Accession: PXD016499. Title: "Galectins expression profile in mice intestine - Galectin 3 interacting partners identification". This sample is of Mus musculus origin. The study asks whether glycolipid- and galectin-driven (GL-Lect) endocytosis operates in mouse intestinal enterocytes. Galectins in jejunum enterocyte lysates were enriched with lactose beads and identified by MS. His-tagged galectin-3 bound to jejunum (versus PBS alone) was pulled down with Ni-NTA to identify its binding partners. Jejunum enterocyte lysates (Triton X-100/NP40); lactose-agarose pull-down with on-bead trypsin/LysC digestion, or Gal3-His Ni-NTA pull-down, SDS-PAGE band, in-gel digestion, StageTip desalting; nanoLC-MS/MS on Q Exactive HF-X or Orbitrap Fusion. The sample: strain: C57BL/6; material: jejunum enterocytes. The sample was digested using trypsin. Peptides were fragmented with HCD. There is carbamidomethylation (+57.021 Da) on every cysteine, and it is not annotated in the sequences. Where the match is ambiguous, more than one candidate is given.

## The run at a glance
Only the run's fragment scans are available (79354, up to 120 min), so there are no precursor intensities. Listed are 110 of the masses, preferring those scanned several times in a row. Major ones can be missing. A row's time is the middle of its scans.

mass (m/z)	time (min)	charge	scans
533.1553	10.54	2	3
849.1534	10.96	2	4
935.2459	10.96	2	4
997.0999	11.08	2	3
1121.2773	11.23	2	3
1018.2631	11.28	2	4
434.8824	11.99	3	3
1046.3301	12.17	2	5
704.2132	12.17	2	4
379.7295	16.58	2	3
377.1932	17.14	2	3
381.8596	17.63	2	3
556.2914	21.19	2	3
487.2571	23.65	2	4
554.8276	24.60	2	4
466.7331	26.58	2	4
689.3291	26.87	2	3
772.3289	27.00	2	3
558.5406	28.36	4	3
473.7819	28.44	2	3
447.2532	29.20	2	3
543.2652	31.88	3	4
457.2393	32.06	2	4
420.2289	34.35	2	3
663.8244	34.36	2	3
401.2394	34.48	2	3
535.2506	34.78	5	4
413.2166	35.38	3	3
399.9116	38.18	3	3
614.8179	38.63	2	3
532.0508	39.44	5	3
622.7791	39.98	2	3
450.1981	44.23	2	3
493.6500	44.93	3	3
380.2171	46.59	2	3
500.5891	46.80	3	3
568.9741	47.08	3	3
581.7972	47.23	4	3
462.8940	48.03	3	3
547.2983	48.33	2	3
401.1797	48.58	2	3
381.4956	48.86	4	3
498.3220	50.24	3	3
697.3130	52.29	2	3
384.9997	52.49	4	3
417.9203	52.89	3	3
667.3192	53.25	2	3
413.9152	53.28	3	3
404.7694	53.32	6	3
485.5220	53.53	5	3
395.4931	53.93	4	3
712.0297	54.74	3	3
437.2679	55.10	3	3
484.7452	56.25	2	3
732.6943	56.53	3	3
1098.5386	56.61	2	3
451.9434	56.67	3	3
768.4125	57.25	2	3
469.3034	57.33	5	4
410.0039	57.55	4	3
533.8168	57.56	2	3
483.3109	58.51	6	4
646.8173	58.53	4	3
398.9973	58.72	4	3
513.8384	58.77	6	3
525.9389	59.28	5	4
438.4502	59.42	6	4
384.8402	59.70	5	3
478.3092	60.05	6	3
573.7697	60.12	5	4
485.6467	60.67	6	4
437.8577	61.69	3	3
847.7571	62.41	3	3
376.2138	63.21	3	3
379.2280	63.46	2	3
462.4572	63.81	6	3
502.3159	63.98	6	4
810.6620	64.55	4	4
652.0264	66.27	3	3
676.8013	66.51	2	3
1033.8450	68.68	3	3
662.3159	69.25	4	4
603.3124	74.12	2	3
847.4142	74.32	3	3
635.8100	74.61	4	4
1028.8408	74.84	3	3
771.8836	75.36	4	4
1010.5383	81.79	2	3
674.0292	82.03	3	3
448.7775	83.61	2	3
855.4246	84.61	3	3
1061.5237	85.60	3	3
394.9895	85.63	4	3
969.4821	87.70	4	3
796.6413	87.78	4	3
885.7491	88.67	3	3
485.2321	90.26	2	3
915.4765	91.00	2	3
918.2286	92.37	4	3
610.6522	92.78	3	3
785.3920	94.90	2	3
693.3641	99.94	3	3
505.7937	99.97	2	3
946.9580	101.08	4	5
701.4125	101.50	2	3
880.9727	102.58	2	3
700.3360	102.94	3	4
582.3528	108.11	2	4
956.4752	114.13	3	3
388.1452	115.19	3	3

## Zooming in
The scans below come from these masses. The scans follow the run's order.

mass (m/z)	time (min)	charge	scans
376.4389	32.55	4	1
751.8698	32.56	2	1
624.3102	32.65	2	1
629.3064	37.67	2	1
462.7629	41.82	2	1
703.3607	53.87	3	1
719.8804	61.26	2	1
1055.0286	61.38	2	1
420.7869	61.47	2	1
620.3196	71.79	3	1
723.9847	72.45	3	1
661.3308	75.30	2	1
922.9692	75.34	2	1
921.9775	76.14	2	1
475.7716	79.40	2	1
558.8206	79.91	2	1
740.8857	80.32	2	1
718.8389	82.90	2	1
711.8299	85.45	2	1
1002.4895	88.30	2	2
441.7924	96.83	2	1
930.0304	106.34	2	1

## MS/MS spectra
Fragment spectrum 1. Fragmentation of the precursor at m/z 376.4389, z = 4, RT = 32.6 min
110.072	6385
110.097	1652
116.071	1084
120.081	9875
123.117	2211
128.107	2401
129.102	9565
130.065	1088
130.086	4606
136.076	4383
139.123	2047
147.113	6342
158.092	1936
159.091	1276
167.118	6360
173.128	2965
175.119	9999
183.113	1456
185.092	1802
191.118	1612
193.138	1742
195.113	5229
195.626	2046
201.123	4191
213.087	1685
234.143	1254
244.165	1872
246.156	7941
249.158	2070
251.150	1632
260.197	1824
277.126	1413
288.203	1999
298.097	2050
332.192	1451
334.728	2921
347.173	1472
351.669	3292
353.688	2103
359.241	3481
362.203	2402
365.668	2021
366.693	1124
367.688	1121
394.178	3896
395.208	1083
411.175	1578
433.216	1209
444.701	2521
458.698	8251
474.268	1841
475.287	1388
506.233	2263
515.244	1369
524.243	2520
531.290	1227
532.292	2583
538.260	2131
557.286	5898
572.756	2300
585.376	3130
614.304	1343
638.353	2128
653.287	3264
Fragment matches: y(1) at 175.12, y(2) at 246.16, y(3) at 359.24, y(4) at 474.27, b(4) at 506.23, b(6)^2 at 365.67, b(7)^2 at 394.18, b(8)^2 at 458.70, b(9)^2 at 515.24, b(10)^2 at 572.76, y(1)-NH3 at 158.09, imm(H) at 110.07, imm(Y) at 136.08
Likeliest peptide: YRADSHGELDLAR
Certainty: 99%

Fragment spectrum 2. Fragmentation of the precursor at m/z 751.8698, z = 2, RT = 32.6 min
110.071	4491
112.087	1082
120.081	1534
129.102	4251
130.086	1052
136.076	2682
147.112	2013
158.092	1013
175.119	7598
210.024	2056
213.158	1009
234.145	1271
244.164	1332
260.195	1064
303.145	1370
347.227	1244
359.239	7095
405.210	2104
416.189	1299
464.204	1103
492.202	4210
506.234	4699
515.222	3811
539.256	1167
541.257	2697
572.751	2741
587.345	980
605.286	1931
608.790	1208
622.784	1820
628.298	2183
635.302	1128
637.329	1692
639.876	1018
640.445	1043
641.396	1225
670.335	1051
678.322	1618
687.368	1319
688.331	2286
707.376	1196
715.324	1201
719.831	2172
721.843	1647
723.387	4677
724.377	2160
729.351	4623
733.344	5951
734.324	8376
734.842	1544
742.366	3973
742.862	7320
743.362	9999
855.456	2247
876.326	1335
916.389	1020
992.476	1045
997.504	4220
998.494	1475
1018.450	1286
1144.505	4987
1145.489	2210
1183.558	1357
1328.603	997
Same neutral mass as scan 1, in a different charge state and at about the same time. Shared peaks include that scan's b(4), b(10)^2, y(1) and y(3).
Fragment matches: y(1) at 175.12, y(3) at 359.24, y(5) at 587.35, y(9) at 997.50, y(11) at 1183.56, y(12)^2 at 670.34, b(4) at 506.23, b(8) at 916.39, b(10) at 1144.51, b(10)^2 at 572.75, b(12) at 1328.60, y(1)-NH3 at 158.09, b(2)-NH3 at 303.15, parent-H2O^2 at 742.86, parent-NH3^2 at 743.36, imm(H) at 110.07, imm(R-NH3) at 112.09, imm(Y) at 136.08
Likeliest peptide: YRADSHGELDLAR
Certainty: 98%

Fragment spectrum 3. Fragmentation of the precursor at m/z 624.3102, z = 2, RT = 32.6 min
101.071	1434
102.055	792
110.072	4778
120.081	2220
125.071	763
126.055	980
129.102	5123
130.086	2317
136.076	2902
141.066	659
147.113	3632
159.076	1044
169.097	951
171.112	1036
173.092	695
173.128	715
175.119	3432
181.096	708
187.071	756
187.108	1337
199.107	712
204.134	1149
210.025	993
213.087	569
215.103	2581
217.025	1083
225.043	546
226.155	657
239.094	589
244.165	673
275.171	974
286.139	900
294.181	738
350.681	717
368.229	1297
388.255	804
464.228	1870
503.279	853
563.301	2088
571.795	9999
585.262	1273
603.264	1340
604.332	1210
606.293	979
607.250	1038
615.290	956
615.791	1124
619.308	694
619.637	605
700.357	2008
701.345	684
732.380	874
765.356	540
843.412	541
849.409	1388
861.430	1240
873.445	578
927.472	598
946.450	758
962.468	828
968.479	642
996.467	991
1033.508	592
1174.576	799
Fragment matches: -
Likeliest peptide: unidentified

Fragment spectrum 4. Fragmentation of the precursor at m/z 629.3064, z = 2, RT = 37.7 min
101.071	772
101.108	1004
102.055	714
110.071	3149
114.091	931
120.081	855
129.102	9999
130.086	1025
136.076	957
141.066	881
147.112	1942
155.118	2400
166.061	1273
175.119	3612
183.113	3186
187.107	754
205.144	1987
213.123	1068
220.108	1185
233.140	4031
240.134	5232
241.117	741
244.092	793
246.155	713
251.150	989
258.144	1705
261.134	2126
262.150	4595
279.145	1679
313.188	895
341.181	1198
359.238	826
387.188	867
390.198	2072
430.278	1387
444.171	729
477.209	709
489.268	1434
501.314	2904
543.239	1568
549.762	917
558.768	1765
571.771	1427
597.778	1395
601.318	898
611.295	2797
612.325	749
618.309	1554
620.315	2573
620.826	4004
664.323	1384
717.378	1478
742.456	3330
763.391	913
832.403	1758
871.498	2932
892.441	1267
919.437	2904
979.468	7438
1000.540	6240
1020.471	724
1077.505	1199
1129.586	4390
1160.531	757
Fragment matches: y(1) at 175.12, y(2) at 262.15, y(6) at 664.32, y(7) at 763.39, y(8) at 892.44, y(9) at 979.47, y(10)^2 at 558.77, b(2) at 279.15, y(10)-H2O^2 at 549.76, b(2)-H2O at 261.13, b(4)-H2O at 477.21, a(1) at 114.09, a(2) at 251.15, imm(E) at 102.06, imm(H) at 110.07
Likeliest peptide: [Acetyl]-VHSEVSSLDSR
Certainty: 85%

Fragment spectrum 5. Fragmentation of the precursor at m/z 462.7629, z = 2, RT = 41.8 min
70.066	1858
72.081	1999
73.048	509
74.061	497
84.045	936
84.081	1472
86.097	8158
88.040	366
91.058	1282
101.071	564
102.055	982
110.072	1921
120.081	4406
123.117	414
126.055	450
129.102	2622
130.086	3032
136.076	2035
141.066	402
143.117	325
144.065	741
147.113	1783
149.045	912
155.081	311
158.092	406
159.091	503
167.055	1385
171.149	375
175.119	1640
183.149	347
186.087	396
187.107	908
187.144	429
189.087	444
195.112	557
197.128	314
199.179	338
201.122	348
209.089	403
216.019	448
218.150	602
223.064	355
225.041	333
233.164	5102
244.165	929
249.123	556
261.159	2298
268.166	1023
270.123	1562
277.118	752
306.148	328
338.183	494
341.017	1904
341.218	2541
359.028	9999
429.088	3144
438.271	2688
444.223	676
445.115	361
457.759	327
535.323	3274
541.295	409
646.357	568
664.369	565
Fragment matches: y(1) at 147.11, y(2) at 244.17, y(3) at 341.22, y(4) at 438.27, y(5) at 535.32, y(5)^2 at 268.17, y(6) at 664.37, b(2) at 261.16, y(1)-H2O at 129.10, y(1)-NH3 at 130.09, y(6)-H2O at 646.36, a(2) at 233.16, internal PP at 195.11, internal FE-CO at 249.12, internal FE at 277.12, imm(P) at 70.07, imm(E-H2O) at 84.05, imm(K-NH3) at 84.08, imm(L/I) at 86.10, imm(E) at 102.06, imm(F) at 120.08
Likeliest peptide: IFEPPPPK
Certainty: 99%

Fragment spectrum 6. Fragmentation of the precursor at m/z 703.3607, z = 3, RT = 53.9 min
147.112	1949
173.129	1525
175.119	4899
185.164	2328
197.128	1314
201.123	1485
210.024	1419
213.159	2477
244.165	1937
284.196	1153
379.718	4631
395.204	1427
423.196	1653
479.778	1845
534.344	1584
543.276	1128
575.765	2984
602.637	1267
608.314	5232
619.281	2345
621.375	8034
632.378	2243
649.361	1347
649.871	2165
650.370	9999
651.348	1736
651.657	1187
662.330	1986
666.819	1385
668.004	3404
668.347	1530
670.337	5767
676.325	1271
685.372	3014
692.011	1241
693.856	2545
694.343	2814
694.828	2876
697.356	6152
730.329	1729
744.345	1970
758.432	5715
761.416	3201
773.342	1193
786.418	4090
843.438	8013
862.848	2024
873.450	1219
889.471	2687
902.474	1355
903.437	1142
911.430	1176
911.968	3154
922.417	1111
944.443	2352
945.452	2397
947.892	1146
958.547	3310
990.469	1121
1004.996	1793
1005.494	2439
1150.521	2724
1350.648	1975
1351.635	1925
Fragment matches: y(1) at 175.12, y(4) at 534.34, y(5) at 621.38, y(6) at 758.43, y(6)^2 at 379.72, y(8) at 958.55, y(8)^2 at 479.78, y(11)^2 at 651.35, y(14)^2 at 786.42, y(15)^2 at 843.44, y(16)^2 at 911.97, y(16)^3 at 608.31, y(18)^2 at 1005.00, y(18)^3 at 670.34, b(4) at 423.20, b(9) at 922.42, b(11) at 1150.52, b(11)^2 at 575.77, b(12)^2 at 619.28, b(13) at 1350.65, b(14)^2 at 744.35, b(13)-H2O^2 at 666.82, a(4) at 395.20, parent-H2O^3 at 697.36, internal SL-CO at 173.13, internal VL-CO at 185.16, internal SL at 201.12, internal VL at 213.16, y(18)^2 M+1 at 1005.49
Likeliest peptide: VGEHNGGRDLDSLHSFVLR
Certainty: 99%

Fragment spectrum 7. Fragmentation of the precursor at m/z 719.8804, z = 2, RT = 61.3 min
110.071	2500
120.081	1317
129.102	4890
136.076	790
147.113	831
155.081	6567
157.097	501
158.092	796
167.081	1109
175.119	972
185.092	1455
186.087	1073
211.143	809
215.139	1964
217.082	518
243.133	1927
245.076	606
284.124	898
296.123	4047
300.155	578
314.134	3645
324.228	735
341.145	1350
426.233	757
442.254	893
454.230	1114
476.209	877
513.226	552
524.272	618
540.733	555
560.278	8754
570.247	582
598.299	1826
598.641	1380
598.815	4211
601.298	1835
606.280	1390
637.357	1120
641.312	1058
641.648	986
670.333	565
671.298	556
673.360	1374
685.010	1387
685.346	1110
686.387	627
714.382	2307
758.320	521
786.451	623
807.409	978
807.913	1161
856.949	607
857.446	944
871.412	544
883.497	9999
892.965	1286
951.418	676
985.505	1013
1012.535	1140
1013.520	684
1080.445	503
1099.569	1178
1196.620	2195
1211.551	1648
Fragment matches: y(1) at 175.12, y(6) at 560.28, y(7) at 673.36, y(8) at 786.45, y(9) at 883.50, y(9)^2 at 442.25, y(10) at 1012.54, y(11) at 1099.57, y(12) at 1196.62, y(12)^2 at 598.82, b(2) at 243.13, y(1)-NH3 at 158.09, a(2) at 215.14, internal EPS-H2O at 296.12, internal EPS at 314.13, internal PLL at 324.23, internal PSEPL at 524.27, internal PSEPLL at 637.36
Likeliest peptide: LEPSEPLLPGGSSR
Certainty: 99%

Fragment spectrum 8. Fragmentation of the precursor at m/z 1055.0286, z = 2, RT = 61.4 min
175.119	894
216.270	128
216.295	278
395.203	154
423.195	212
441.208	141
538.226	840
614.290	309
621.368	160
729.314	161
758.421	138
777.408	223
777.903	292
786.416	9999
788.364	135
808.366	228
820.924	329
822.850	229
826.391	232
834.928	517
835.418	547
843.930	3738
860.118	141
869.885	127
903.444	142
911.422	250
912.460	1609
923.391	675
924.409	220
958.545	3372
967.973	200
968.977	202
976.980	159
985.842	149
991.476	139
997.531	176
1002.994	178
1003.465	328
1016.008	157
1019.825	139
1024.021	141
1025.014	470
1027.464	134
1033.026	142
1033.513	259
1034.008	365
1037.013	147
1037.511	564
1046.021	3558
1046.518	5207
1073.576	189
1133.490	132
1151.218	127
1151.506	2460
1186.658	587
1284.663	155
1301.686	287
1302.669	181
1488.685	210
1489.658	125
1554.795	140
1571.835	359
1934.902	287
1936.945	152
Relative to scan 6, the neutral mass is about 0.98 Da heavier. Shared peaks include scan 6's b(4), y(1), y(5), y(6), y(8) and y(14)^2. Moved by the same mass, divided by the ion's charge: that scan's b(9) to 923.39, b(11) to 1151.51, y(15)^2 to 843.93, y(16)^2 to 912.46.
Fragment matches: y(1) at 175.12, y(5) at 621.37, y(6) at 758.42, y(8) at 958.55, y(9) at 1073.58, y(10) at 1186.66, y(11) at 1301.69, y(14) at 1571.84, y(14)^2 at 786.42, y(15)^2 at 843.93, y(16)^2 at 912.46, y(17)^2 at 976.98, b(4) at 423.20, b(5) at 538.23, b(8) at 808.37, b(9) at 923.39, b(11) at 1151.51, b(14) at 1488.69, b(15)^2 at 788.36, b(17)^2 at 911.42, b(18) at 1934.90, b(18)^2 at 967.97, y(11)-NH3 at 1284.66, y(14)-NH3 at 1554.80, y(14)-H2O^2 at 777.41, y(14)-NH3^2 at 777.90, y(15)-H2O^2 at 834.93, y(15)-NH3^2 at 835.42, y(16)-H2O^2 at 903.44, b(11)-H2O at 1133.49, a(4) at 395.20, parent-H2O^2 at 1046.02, parent-NH3^2 at 1046.52
Likeliest peptide: VGEHN[Deamidated]GGRDLDSLHSFVLR
Certainty: 99%

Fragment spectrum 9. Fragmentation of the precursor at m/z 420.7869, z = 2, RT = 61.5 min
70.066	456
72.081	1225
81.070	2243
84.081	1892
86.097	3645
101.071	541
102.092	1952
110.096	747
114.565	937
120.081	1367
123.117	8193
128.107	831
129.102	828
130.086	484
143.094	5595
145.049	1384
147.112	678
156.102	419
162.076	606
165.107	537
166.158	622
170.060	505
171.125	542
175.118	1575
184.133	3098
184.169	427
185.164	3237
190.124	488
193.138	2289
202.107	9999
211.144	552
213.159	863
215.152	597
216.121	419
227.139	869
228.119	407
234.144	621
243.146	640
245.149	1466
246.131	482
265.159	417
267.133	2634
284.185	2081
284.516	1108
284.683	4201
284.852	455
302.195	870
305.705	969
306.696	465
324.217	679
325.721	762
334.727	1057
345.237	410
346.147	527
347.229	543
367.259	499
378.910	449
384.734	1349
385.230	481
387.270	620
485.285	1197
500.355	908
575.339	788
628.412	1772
Fragment matches: y(1) at 175.12, y(3) at 387.27, y(4) at 500.36, y(5) at 628.41, b(2) at 213.16, a(2) at 185.16, imm(V) at 72.08, imm(L/I) at 86.10, imm(Q) at 101.07
Likeliest peptide: LVQLLVR
Certainty: 90%

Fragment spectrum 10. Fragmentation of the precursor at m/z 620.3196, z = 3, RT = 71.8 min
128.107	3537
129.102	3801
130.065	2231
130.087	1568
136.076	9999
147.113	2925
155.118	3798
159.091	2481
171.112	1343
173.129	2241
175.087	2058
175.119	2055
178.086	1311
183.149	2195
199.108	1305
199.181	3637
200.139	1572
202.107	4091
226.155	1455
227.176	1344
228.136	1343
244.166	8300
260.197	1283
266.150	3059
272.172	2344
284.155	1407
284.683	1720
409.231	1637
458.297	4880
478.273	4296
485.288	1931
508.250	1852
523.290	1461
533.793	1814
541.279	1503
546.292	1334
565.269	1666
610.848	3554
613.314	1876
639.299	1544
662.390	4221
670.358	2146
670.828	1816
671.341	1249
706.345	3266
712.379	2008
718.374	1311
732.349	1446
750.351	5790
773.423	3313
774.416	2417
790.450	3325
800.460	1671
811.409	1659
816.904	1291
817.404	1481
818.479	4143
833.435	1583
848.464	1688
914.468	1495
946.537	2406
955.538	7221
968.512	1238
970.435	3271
Fragment matches: y(1) at 147.11, y(2) at 260.20, y(4) at 458.30, y(6) at 662.39, y(7) at 790.45, y(9) at 946.54, b(4) at 508.25, b(5) at 565.27, b(7) at 750.35, b(9) at 970.44, y(1)-H2O at 129.10, y(1)-NH3 at 130.09, y(7)-NH3 at 773.42, y(10)-H2O^2 at 546.29, b(7)-H2O at 732.35, internal LGG at 228.14, imm(Y) at 136.08
Likeliest peptide: [Acetyl]-HQSLGGQYGVQGFPTIK
Certainty: 75%

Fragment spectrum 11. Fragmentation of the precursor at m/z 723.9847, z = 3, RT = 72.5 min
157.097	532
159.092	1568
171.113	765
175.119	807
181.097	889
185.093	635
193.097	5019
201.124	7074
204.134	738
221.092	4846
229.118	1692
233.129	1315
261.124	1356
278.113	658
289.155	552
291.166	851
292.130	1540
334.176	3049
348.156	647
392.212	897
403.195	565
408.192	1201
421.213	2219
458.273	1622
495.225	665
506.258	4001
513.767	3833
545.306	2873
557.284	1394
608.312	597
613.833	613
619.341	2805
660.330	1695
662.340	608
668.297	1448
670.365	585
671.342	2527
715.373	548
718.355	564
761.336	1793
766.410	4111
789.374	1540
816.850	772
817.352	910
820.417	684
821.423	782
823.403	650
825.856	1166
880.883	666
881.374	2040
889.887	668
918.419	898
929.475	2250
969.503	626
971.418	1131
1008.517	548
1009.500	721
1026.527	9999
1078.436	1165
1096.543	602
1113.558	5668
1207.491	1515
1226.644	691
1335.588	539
Fragment matches: y(1) at 175.12, y(4) at 458.27, y(5) at 545.31, y(6) at 660.33, y(7) at 789.37, y(8) at 918.42, y(10) at 1207.49, y(11) at 1335.59, y(11)^2 at 668.30, y(12)^2 at 761.34, y(13)^2 at 825.86, y(14)^2 at 889.89, y(15)^2 at 971.42, b(2) at 229.12, y(13)-H2O^2 at 816.85, y(14)-H2O^2 at 880.88, y(14)-NH3^2 at 881.37, b(6)-H2O at 817.35, a(2) at 201.12, imm(W) at 159.09
Likeliest peptide: DLYQEWKECEEDSPVSR
Certainty: 99%

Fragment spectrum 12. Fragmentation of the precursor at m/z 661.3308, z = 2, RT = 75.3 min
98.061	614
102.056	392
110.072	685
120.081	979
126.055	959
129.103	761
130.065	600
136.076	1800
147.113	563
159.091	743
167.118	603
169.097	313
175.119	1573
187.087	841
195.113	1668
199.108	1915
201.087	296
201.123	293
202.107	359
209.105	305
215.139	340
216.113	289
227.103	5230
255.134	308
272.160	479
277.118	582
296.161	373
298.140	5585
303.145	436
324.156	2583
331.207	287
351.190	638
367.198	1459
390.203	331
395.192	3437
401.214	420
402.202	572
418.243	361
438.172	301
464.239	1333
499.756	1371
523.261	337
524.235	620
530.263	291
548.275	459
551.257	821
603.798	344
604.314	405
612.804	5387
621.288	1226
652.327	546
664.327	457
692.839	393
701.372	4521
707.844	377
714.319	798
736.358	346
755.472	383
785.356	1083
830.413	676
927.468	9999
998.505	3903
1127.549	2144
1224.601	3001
Fragment matches: y(1) at 175.12, y(3) at 331.21, y(4) at 418.24, y(6) at 701.37, y(6)^2 at 351.19, y(7) at 830.41, y(8) at 927.47, y(8)^2 at 464.24, y(9) at 998.51, y(9)^2 at 499.76, y(10) at 1127.55, y(11) at 1224.60, y(11)^2 at 612.80, b(2) at 195.11, b(3) at 324.16, b(4) at 395.19, b(6) at 621.29, y(4)-NH3 at 401.21, y(11)-H2O^2 at 603.80, a(2) at 167.12, a(3) at 296.16, a(4) at 367.20, parent-H2O^2 at 652.33, internal AP at 169.10, internal PE-CO at 199.11, internal EA at 201.09, internal PE at 227.10, internal PEA at 298.14, internal PEAPE at 524.24, imm(E) at 102.06, imm(W) at 159.09
Likeliest peptide: PPEAPEPWSGVR
Certainty: 99%

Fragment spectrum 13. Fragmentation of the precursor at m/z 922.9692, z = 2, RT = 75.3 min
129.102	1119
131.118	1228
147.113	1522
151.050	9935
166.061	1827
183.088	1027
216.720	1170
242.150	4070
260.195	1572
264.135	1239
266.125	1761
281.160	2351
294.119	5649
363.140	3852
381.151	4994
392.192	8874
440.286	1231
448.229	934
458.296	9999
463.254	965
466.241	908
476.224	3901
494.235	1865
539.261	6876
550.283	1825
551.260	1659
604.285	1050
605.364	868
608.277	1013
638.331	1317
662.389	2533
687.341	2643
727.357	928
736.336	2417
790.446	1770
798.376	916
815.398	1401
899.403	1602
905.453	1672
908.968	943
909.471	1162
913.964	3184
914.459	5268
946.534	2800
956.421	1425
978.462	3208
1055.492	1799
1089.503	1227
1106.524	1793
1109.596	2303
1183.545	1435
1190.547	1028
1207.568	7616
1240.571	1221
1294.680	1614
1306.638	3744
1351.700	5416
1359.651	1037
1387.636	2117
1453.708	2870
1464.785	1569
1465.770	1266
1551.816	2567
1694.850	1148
Fragment matches: y(1) at 147.11, y(2) at 260.20, y(4) at 458.30, y(5) at 605.36, y(6) at 662.39, y(7) at 790.45, y(9) at 946.53, y(10) at 1109.60, y(12) at 1294.68, y(13) at 1351.70, y(14) at 1464.79, y(15) at 1551.82, b(1) at 166.06, b(2) at 294.12, b(3) at 381.15, b(4) at 494.24, b(5) at 551.26, b(6) at 608.28, b(7) at 736.34, b(8) at 899.40, b(9) at 956.42, b(10) at 1055.49, b(11) at 1183.55, b(12) at 1240.57, b(13) at 1387.64, y(1)-H2O at 129.10, y(4)-H2O at 440.29, b(3)-H2O at 363.14, b(4)-H2O at 476.22, a(2) at 266.13, a(4) at 466.24, a(13) at 1359.65, parent-H2O^2 at 913.96, parent-NH3^2 at 914.46
Likeliest peptide: [Formyl]-HQSLGGQYGVQGFPTIK
Certainty: 85%

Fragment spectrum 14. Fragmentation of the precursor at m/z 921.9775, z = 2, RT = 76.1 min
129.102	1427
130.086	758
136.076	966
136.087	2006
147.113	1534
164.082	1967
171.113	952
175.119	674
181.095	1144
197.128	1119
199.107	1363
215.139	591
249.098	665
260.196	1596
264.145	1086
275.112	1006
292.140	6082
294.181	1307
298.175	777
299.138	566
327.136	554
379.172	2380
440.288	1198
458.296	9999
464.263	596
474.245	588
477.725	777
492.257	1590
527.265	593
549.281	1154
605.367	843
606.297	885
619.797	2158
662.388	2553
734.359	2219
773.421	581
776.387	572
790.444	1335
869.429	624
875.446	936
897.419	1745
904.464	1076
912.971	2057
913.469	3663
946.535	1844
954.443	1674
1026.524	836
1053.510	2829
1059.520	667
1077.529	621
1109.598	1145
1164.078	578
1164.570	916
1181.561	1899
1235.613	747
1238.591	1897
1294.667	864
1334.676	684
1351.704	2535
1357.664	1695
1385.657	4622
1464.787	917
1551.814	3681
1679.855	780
Against scan 13, the neutral mass is about 1.98 Da lighter. Recurring here: scan 13's y(6), y(7), y(9), y(10), y(12), y(13), y(14) and y(15). Shifted by that mass: scan 13's b(1) to 164.08, b(2) to 292.14, b(3) to 379.17, b(4) to 492.26, b(5) to 549.28.
Fragment matches: y(1) at 147.11, y(2) at 260.20, y(4) at 458.30, y(5) at 605.37, y(6) at 662.39, y(7) at 790.44, y(9) at 946.54, y(10) at 1109.60, y(12) at 1294.67, y(13) at 1351.70, y(14) at 1464.79, y(15) at 1551.81, b(1) at 164.08, b(2) at 292.14, b(3) at 379.17, b(4) at 492.26, b(5) at 549.28, b(6) at 606.30, b(7) at 734.36, b(8) at 897.42, b(9) at 954.44, b(9)^2 at 477.73, b(10) at 1053.51, b(11) at 1181.56, b(12) at 1238.59, b(12)^2 at 619.80, b(13) at 1385.66, y(1)-H2O at 129.10, y(1)-NH3 at 130.09, y(4)-H2O at 440.29, y(7)-NH3 at 773.42, y(13)-NH3 at 1334.68, b(2)-NH3 at 275.11, b(4)-H2O at 474.25, a(1) at 136.09, a(2) at 264.15, a(4) at 464.26, a(8) at 869.43, a(13) at 1357.66, parent-H2O^2 at 912.97, parent-NH3^2 at 913.47, internal LG at 171.11, internal TI-H2O at 197.13, internal PT at 199.11, internal TI at 215.14, imm(Y) at 136.08
Likeliest peptide: [Delta:H(2)C(2)]-HQSLGGQYGVQGFPTIK
Certainty: 60%

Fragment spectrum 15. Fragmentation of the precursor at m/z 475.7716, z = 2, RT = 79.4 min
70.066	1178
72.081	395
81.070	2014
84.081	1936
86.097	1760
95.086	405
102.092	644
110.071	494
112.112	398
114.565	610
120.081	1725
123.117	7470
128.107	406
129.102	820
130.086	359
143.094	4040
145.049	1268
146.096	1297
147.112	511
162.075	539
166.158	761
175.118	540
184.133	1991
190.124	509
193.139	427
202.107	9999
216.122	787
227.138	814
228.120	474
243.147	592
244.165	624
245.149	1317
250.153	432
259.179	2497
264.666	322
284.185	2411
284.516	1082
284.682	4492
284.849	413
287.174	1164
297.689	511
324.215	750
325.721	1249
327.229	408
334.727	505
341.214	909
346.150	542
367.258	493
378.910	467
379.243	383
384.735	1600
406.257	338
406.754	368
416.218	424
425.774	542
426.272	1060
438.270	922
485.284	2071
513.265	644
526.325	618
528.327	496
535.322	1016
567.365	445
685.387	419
Relative to scan 5, the neutral mass is about 26.02 Da heavier. Recurring here: scan 5's y(1), y(2), y(3), y(4) and y(5). Moved by the same mass: that scan's b(2) to 287.17.
Fragment matches: y(1) at 147.11, y(2) at 244.17, y(3) at 341.21, y(4) at 438.27, y(5) at 535.32, b(2) at 287.17, b(3) at 416.22, b(4) at 513.27, y(1)-H2O at 129.10, y(1)-NH3 at 130.09, y(2)-NH3 at 227.14, a(1) at 112.11, a(2) at 259.18, imm(P) at 70.07, imm(K-NH3) at 84.08, imm(L/I) at 86.10, imm(F) at 120.08
Likeliest peptide: [Delta:H(2)C(2)]-IFEPPPPK
Certainty: 75%

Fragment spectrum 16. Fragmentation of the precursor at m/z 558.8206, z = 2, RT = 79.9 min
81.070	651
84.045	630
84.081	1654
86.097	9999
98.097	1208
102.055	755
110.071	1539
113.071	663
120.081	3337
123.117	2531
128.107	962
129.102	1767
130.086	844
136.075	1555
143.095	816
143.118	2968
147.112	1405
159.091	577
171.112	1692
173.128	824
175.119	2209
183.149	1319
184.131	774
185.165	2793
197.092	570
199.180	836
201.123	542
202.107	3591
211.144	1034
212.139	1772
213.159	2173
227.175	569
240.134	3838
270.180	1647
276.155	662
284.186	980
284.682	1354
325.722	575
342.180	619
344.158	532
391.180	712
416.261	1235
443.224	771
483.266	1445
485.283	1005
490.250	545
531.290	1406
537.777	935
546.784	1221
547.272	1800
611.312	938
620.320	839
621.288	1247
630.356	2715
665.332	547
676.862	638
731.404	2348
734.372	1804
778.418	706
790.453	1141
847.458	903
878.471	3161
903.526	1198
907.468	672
Fragment matches: y(1) at 147.11, y(2) at 276.16, y(3) at 391.18, y(4) at 490.25, y(5) at 621.29, y(6) at 734.37, y(7) at 847.46, b(2) at 171.11, b(3) at 270.18, y(1)-H2O at 129.10, y(1)-NH3 at 130.09, a(2) at 143.12, imm(E-H2O) at 84.05, imm(K-NH3) at 84.08, imm(L/I) at 86.10, imm(E) at 102.06
Likeliest peptide: GIVILMVDEK
Certainty: 99%

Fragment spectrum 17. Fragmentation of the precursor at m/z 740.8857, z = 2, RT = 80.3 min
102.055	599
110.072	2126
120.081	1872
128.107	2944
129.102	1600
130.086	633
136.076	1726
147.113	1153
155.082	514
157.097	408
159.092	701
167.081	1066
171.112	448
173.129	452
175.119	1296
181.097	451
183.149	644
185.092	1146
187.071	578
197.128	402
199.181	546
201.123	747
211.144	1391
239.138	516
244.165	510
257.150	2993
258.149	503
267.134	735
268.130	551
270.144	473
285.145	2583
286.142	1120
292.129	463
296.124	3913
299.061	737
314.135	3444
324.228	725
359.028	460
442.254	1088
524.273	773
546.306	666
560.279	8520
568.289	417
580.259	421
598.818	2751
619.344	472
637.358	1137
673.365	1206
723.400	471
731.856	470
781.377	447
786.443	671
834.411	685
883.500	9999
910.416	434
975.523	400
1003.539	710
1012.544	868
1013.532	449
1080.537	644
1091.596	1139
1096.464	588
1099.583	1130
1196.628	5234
Against scan 7, this peptide measures about 42.01 Da heavier. Recurring here: that scan's y(7), y(8), y(9), y(9)^2, y(10), y(11), y(12) and y(12)^2. Shifted by that mass: scan 7's b(2) to 285.15.
Fragment matches: y(1) at 175.12, y(6) at 560.28, y(7) at 673.37, y(8) at 786.44, y(9) at 883.50, y(9)^2 at 442.25, y(10) at 1012.54, y(11) at 1099.58, y(12) at 1196.63, y(12)^2 at 598.82, b(2) at 285.15, b(2)-H2O at 267.13, b(5)-H2O at 580.26, a(1) at 128.11, a(2) at 257.15, internal PG at 155.08, internal PS-CO at 157.10, internal PS-H2O at 167.08, internal PL-CO at 183.15, internal PS at 185.09, internal PL at 211.14, internal EPS-H2O at 296.12, internal EPS at 314.14, internal PLL at 324.23, internal PSEPL at 524.27, internal PSEPLL at 637.36, imm(E) at 102.06
Likeliest peptide: [Acetyl]-LEPSEPLLPGGSSR
Certainty: 75%

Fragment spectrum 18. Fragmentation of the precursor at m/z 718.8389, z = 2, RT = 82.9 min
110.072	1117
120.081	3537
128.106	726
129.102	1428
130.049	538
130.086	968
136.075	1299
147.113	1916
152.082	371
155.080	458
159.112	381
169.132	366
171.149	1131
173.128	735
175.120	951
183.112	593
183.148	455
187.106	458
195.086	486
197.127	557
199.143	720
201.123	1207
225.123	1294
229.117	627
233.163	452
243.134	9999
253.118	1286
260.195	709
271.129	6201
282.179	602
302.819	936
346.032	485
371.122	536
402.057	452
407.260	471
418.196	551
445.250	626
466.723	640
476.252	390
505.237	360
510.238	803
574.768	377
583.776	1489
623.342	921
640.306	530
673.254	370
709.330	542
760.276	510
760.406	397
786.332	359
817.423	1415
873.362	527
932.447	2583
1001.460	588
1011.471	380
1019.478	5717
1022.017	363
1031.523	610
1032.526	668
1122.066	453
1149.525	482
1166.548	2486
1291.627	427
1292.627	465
Fragment matches: y(1) at 147.11, y(2) at 260.20, y(3) at 407.26, y(5) at 623.34, y(6) at 760.41, y(7) at 817.42, y(8) at 932.45, y(8)^2 at 466.72, y(9) at 1019.48, y(9)^2 at 510.24, y(10) at 1166.55, y(10)^2 at 583.78, b(2) at 271.13, b(3) at 418.20, b(4) at 505.24, y(1)-H2O at 129.10, y(1)-NH3 at 130.09, y(9)-H2O at 1001.46, y(10)-NH3 at 1149.53, y(10)-H2O^2 at 574.77, b(2)-H2O at 253.12, a(1) at 130.05, a(2) at 243.13, internal GH at 195.09, imm(H) at 110.07, imm(F) at 120.08
Likeliest peptide: [Acetyl]-DLFSDGHSEFLK
Certainty: 75%

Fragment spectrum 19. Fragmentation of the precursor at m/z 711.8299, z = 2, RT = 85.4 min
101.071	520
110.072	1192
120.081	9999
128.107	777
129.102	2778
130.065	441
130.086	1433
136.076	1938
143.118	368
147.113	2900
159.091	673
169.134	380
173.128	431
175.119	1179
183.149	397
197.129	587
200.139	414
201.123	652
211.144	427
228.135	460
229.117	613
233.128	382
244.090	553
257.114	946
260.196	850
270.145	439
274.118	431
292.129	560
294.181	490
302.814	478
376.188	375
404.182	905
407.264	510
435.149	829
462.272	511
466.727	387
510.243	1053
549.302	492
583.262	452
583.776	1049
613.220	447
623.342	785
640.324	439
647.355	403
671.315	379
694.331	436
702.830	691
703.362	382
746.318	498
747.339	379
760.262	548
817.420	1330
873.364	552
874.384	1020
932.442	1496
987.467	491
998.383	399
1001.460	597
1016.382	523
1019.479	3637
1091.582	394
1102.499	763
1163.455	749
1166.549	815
Fragment matches: y(1) at 147.11, y(2) at 260.20, y(3) at 407.26, y(5) at 623.34, y(7) at 817.42, y(8) at 932.44, y(8)^2 at 466.73, y(9) at 1019.48, y(9)^2 at 510.24, y(10) at 1166.55, y(10)^2 at 583.78, y(11)^2 at 640.32, b(2) at 257.11, b(3) at 404.18, b(9) at 1016.38, b(10) at 1163.46, y(1)-H2O at 129.10, y(1)-NH3 at 130.09, y(9)-H2O at 1001.46, b(9)-H2O at 998.38, a(2) at 229.12, a(3) at 376.19, parent-H2O^2 at 702.83, imm(H) at 110.07, imm(F) at 120.08
Likeliest peptide: [Formyl]-DLFSDGHSEFLK
Certainty: 85%

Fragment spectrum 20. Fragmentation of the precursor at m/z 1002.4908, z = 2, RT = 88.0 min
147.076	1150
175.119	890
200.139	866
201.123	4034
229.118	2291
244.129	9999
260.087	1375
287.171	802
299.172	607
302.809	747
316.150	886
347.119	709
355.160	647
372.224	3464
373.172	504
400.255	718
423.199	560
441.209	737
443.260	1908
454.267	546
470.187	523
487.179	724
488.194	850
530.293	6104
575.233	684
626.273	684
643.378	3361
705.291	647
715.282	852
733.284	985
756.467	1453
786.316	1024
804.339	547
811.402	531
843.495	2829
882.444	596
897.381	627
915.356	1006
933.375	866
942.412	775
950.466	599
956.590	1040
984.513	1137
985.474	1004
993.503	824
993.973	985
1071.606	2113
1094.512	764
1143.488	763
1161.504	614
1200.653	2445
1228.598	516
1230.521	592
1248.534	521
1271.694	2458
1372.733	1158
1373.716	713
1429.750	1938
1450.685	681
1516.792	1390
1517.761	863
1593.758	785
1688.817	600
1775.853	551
Fragment matches: y(1) at 147.08, y(2) at 244.13, y(3) at 372.22, y(4) at 443.26, y(5) at 530.29, y(6) at 643.38, y(7) at 756.47, y(8) at 843.50, y(9) at 956.59, y(10) at 1071.61, y(11) at 1200.65, y(12) at 1271.69, y(13) at 1372.73, y(14) at 1429.75, y(15) at 1516.79, y(17) at 1688.82, y(18) at 1775.85, b(2) at 229.12, b(3) at 316.15, b(4) at 373.17, b(5) at 488.19, b(6) at 575.23, b(9) at 804.34, b(10) at 933.38, b(12) at 1161.50, b(13) at 1248.53, b(4)-H2O at 355.16, b(5)-H2O at 470.19, b(8)-H2O at 715.28, b(9)-H2O at 786.32, b(10)-H2O at 915.36, b(12)-H2O at 1143.49, b(13)-H2O at 1230.52, a(2) at 201.12, parent-H2O^2 at 993.50, parent-NH3^2 at 993.97, internal AK at 200.14, internal SGD at 260.09, internal SAK at 287.17, internal SGDS at 347.12, internal LSAK at 400.26
Likeliest peptide: DLSGDSGTAEDLSLLSAKPQ
Certainty: 99%

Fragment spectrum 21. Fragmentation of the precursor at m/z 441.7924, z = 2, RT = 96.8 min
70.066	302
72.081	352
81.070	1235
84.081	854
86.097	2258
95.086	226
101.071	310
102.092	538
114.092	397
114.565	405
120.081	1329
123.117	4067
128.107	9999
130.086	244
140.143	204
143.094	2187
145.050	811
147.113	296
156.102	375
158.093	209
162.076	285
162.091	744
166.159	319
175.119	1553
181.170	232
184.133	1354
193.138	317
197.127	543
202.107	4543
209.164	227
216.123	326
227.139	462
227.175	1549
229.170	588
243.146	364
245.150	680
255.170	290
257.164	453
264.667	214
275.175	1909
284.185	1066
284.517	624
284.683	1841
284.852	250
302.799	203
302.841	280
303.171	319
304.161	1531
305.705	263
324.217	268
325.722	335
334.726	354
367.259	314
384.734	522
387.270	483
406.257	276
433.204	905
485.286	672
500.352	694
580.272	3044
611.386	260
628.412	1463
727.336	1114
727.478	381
Relative to scan 9, this peptide measures about 42.01 Da heavier. The peaks in common include that scan's y(1), y(3), y(4) and y(5). Shifted by that mass: that scan's b(2) to 255.17.
Fragment matches: y(1) at 175.12, y(3) at 387.27, y(4) at 500.35, y(5) at 628.41, y(6) at 727.48, b(1) at 156.10, b(2) at 255.17, y(1)-NH3 at 158.09, y(2)-NH3 at 257.16, y(5)-NH3 at 611.39, a(1) at 128.11, a(2) at 227.18, imm(V) at 72.08, imm(L/I) at 86.10, imm(Q) at 101.07
Likeliest peptide: [Acetyl]-LVQLLVR
Certainty: 75%

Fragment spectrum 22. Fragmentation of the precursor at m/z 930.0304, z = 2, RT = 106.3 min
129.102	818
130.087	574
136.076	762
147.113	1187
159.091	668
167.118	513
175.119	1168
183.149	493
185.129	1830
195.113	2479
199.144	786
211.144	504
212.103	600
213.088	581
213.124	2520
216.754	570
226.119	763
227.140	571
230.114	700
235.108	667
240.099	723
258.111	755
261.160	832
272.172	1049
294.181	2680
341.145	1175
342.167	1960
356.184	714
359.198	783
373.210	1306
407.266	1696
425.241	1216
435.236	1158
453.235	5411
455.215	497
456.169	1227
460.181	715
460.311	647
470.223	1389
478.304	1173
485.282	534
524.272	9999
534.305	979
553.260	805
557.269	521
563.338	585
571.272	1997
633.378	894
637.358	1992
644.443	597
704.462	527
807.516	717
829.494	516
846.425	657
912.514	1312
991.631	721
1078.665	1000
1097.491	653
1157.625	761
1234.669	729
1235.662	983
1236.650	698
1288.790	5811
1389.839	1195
Fragment matches: y(1) at 147.11, y(4) at 460.31, y(6) at 644.44, y(9) at 991.63, y(10) at 1078.67, y(12) at 1288.79, y(13) at 1389.84, b(2) at 213.12, b(3) at 342.17, b(4) at 470.22, b(5) at 571.27, y(1)-H2O at 129.10, y(1)-NH3 at 130.09, b(2)-H2O at 195.11, b(5)-H2O at 553.26, a(2) at 185.13, imm(Y) at 136.08
Likeliest peptide: [Acetyl]-VAEQTPLSALYLASLIK
Certainty: 85%

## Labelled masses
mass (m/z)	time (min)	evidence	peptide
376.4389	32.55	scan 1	YRADSHGELDLAR
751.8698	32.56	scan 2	YRADSHGELDLAR
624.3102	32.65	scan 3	unknown
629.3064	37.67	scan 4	[Acetyl]-VHSEVSSLDSR
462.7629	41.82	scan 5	IFEPPPPK
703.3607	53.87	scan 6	VGEHNGGRDLDSLHSFVLR
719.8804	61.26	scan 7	LEPSEPLLPGGSSR
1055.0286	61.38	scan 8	VGEHN[Deamidated]GGRDLDSLHSFVLR
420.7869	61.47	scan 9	LVQLLVR
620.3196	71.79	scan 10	[Acetyl]-HQSLGGQYGVQGFPTIK (uncertain)
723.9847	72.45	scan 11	DLYQEWKECEEDSPVSR
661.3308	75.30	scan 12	PPEAPEPWSGVR
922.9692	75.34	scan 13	[Formyl]-HQSLGGQYGVQGFPTIK
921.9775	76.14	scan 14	[Delta:H(2)C(2)]-HQSLGGQYGVQGFPTIK (uncertain)
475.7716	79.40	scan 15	[Delta:H(2)C(2)]-IFEPPPPK (uncertain)
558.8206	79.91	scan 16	GIVILMVDEK
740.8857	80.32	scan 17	[Acetyl]-LEPSEPLLPGGSSR (uncertain)
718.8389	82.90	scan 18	[Acetyl]-DLFSDGHSEFLK (uncertain)
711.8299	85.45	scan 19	[Formyl]-DLFSDGHSEFLK
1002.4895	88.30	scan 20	DLSGDSGTAEDLSLLSAKPQ
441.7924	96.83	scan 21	[Acetyl]-LVQLLVR (uncertain)
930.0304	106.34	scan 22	[Acetyl]-VAEQTPLSALYLASLIK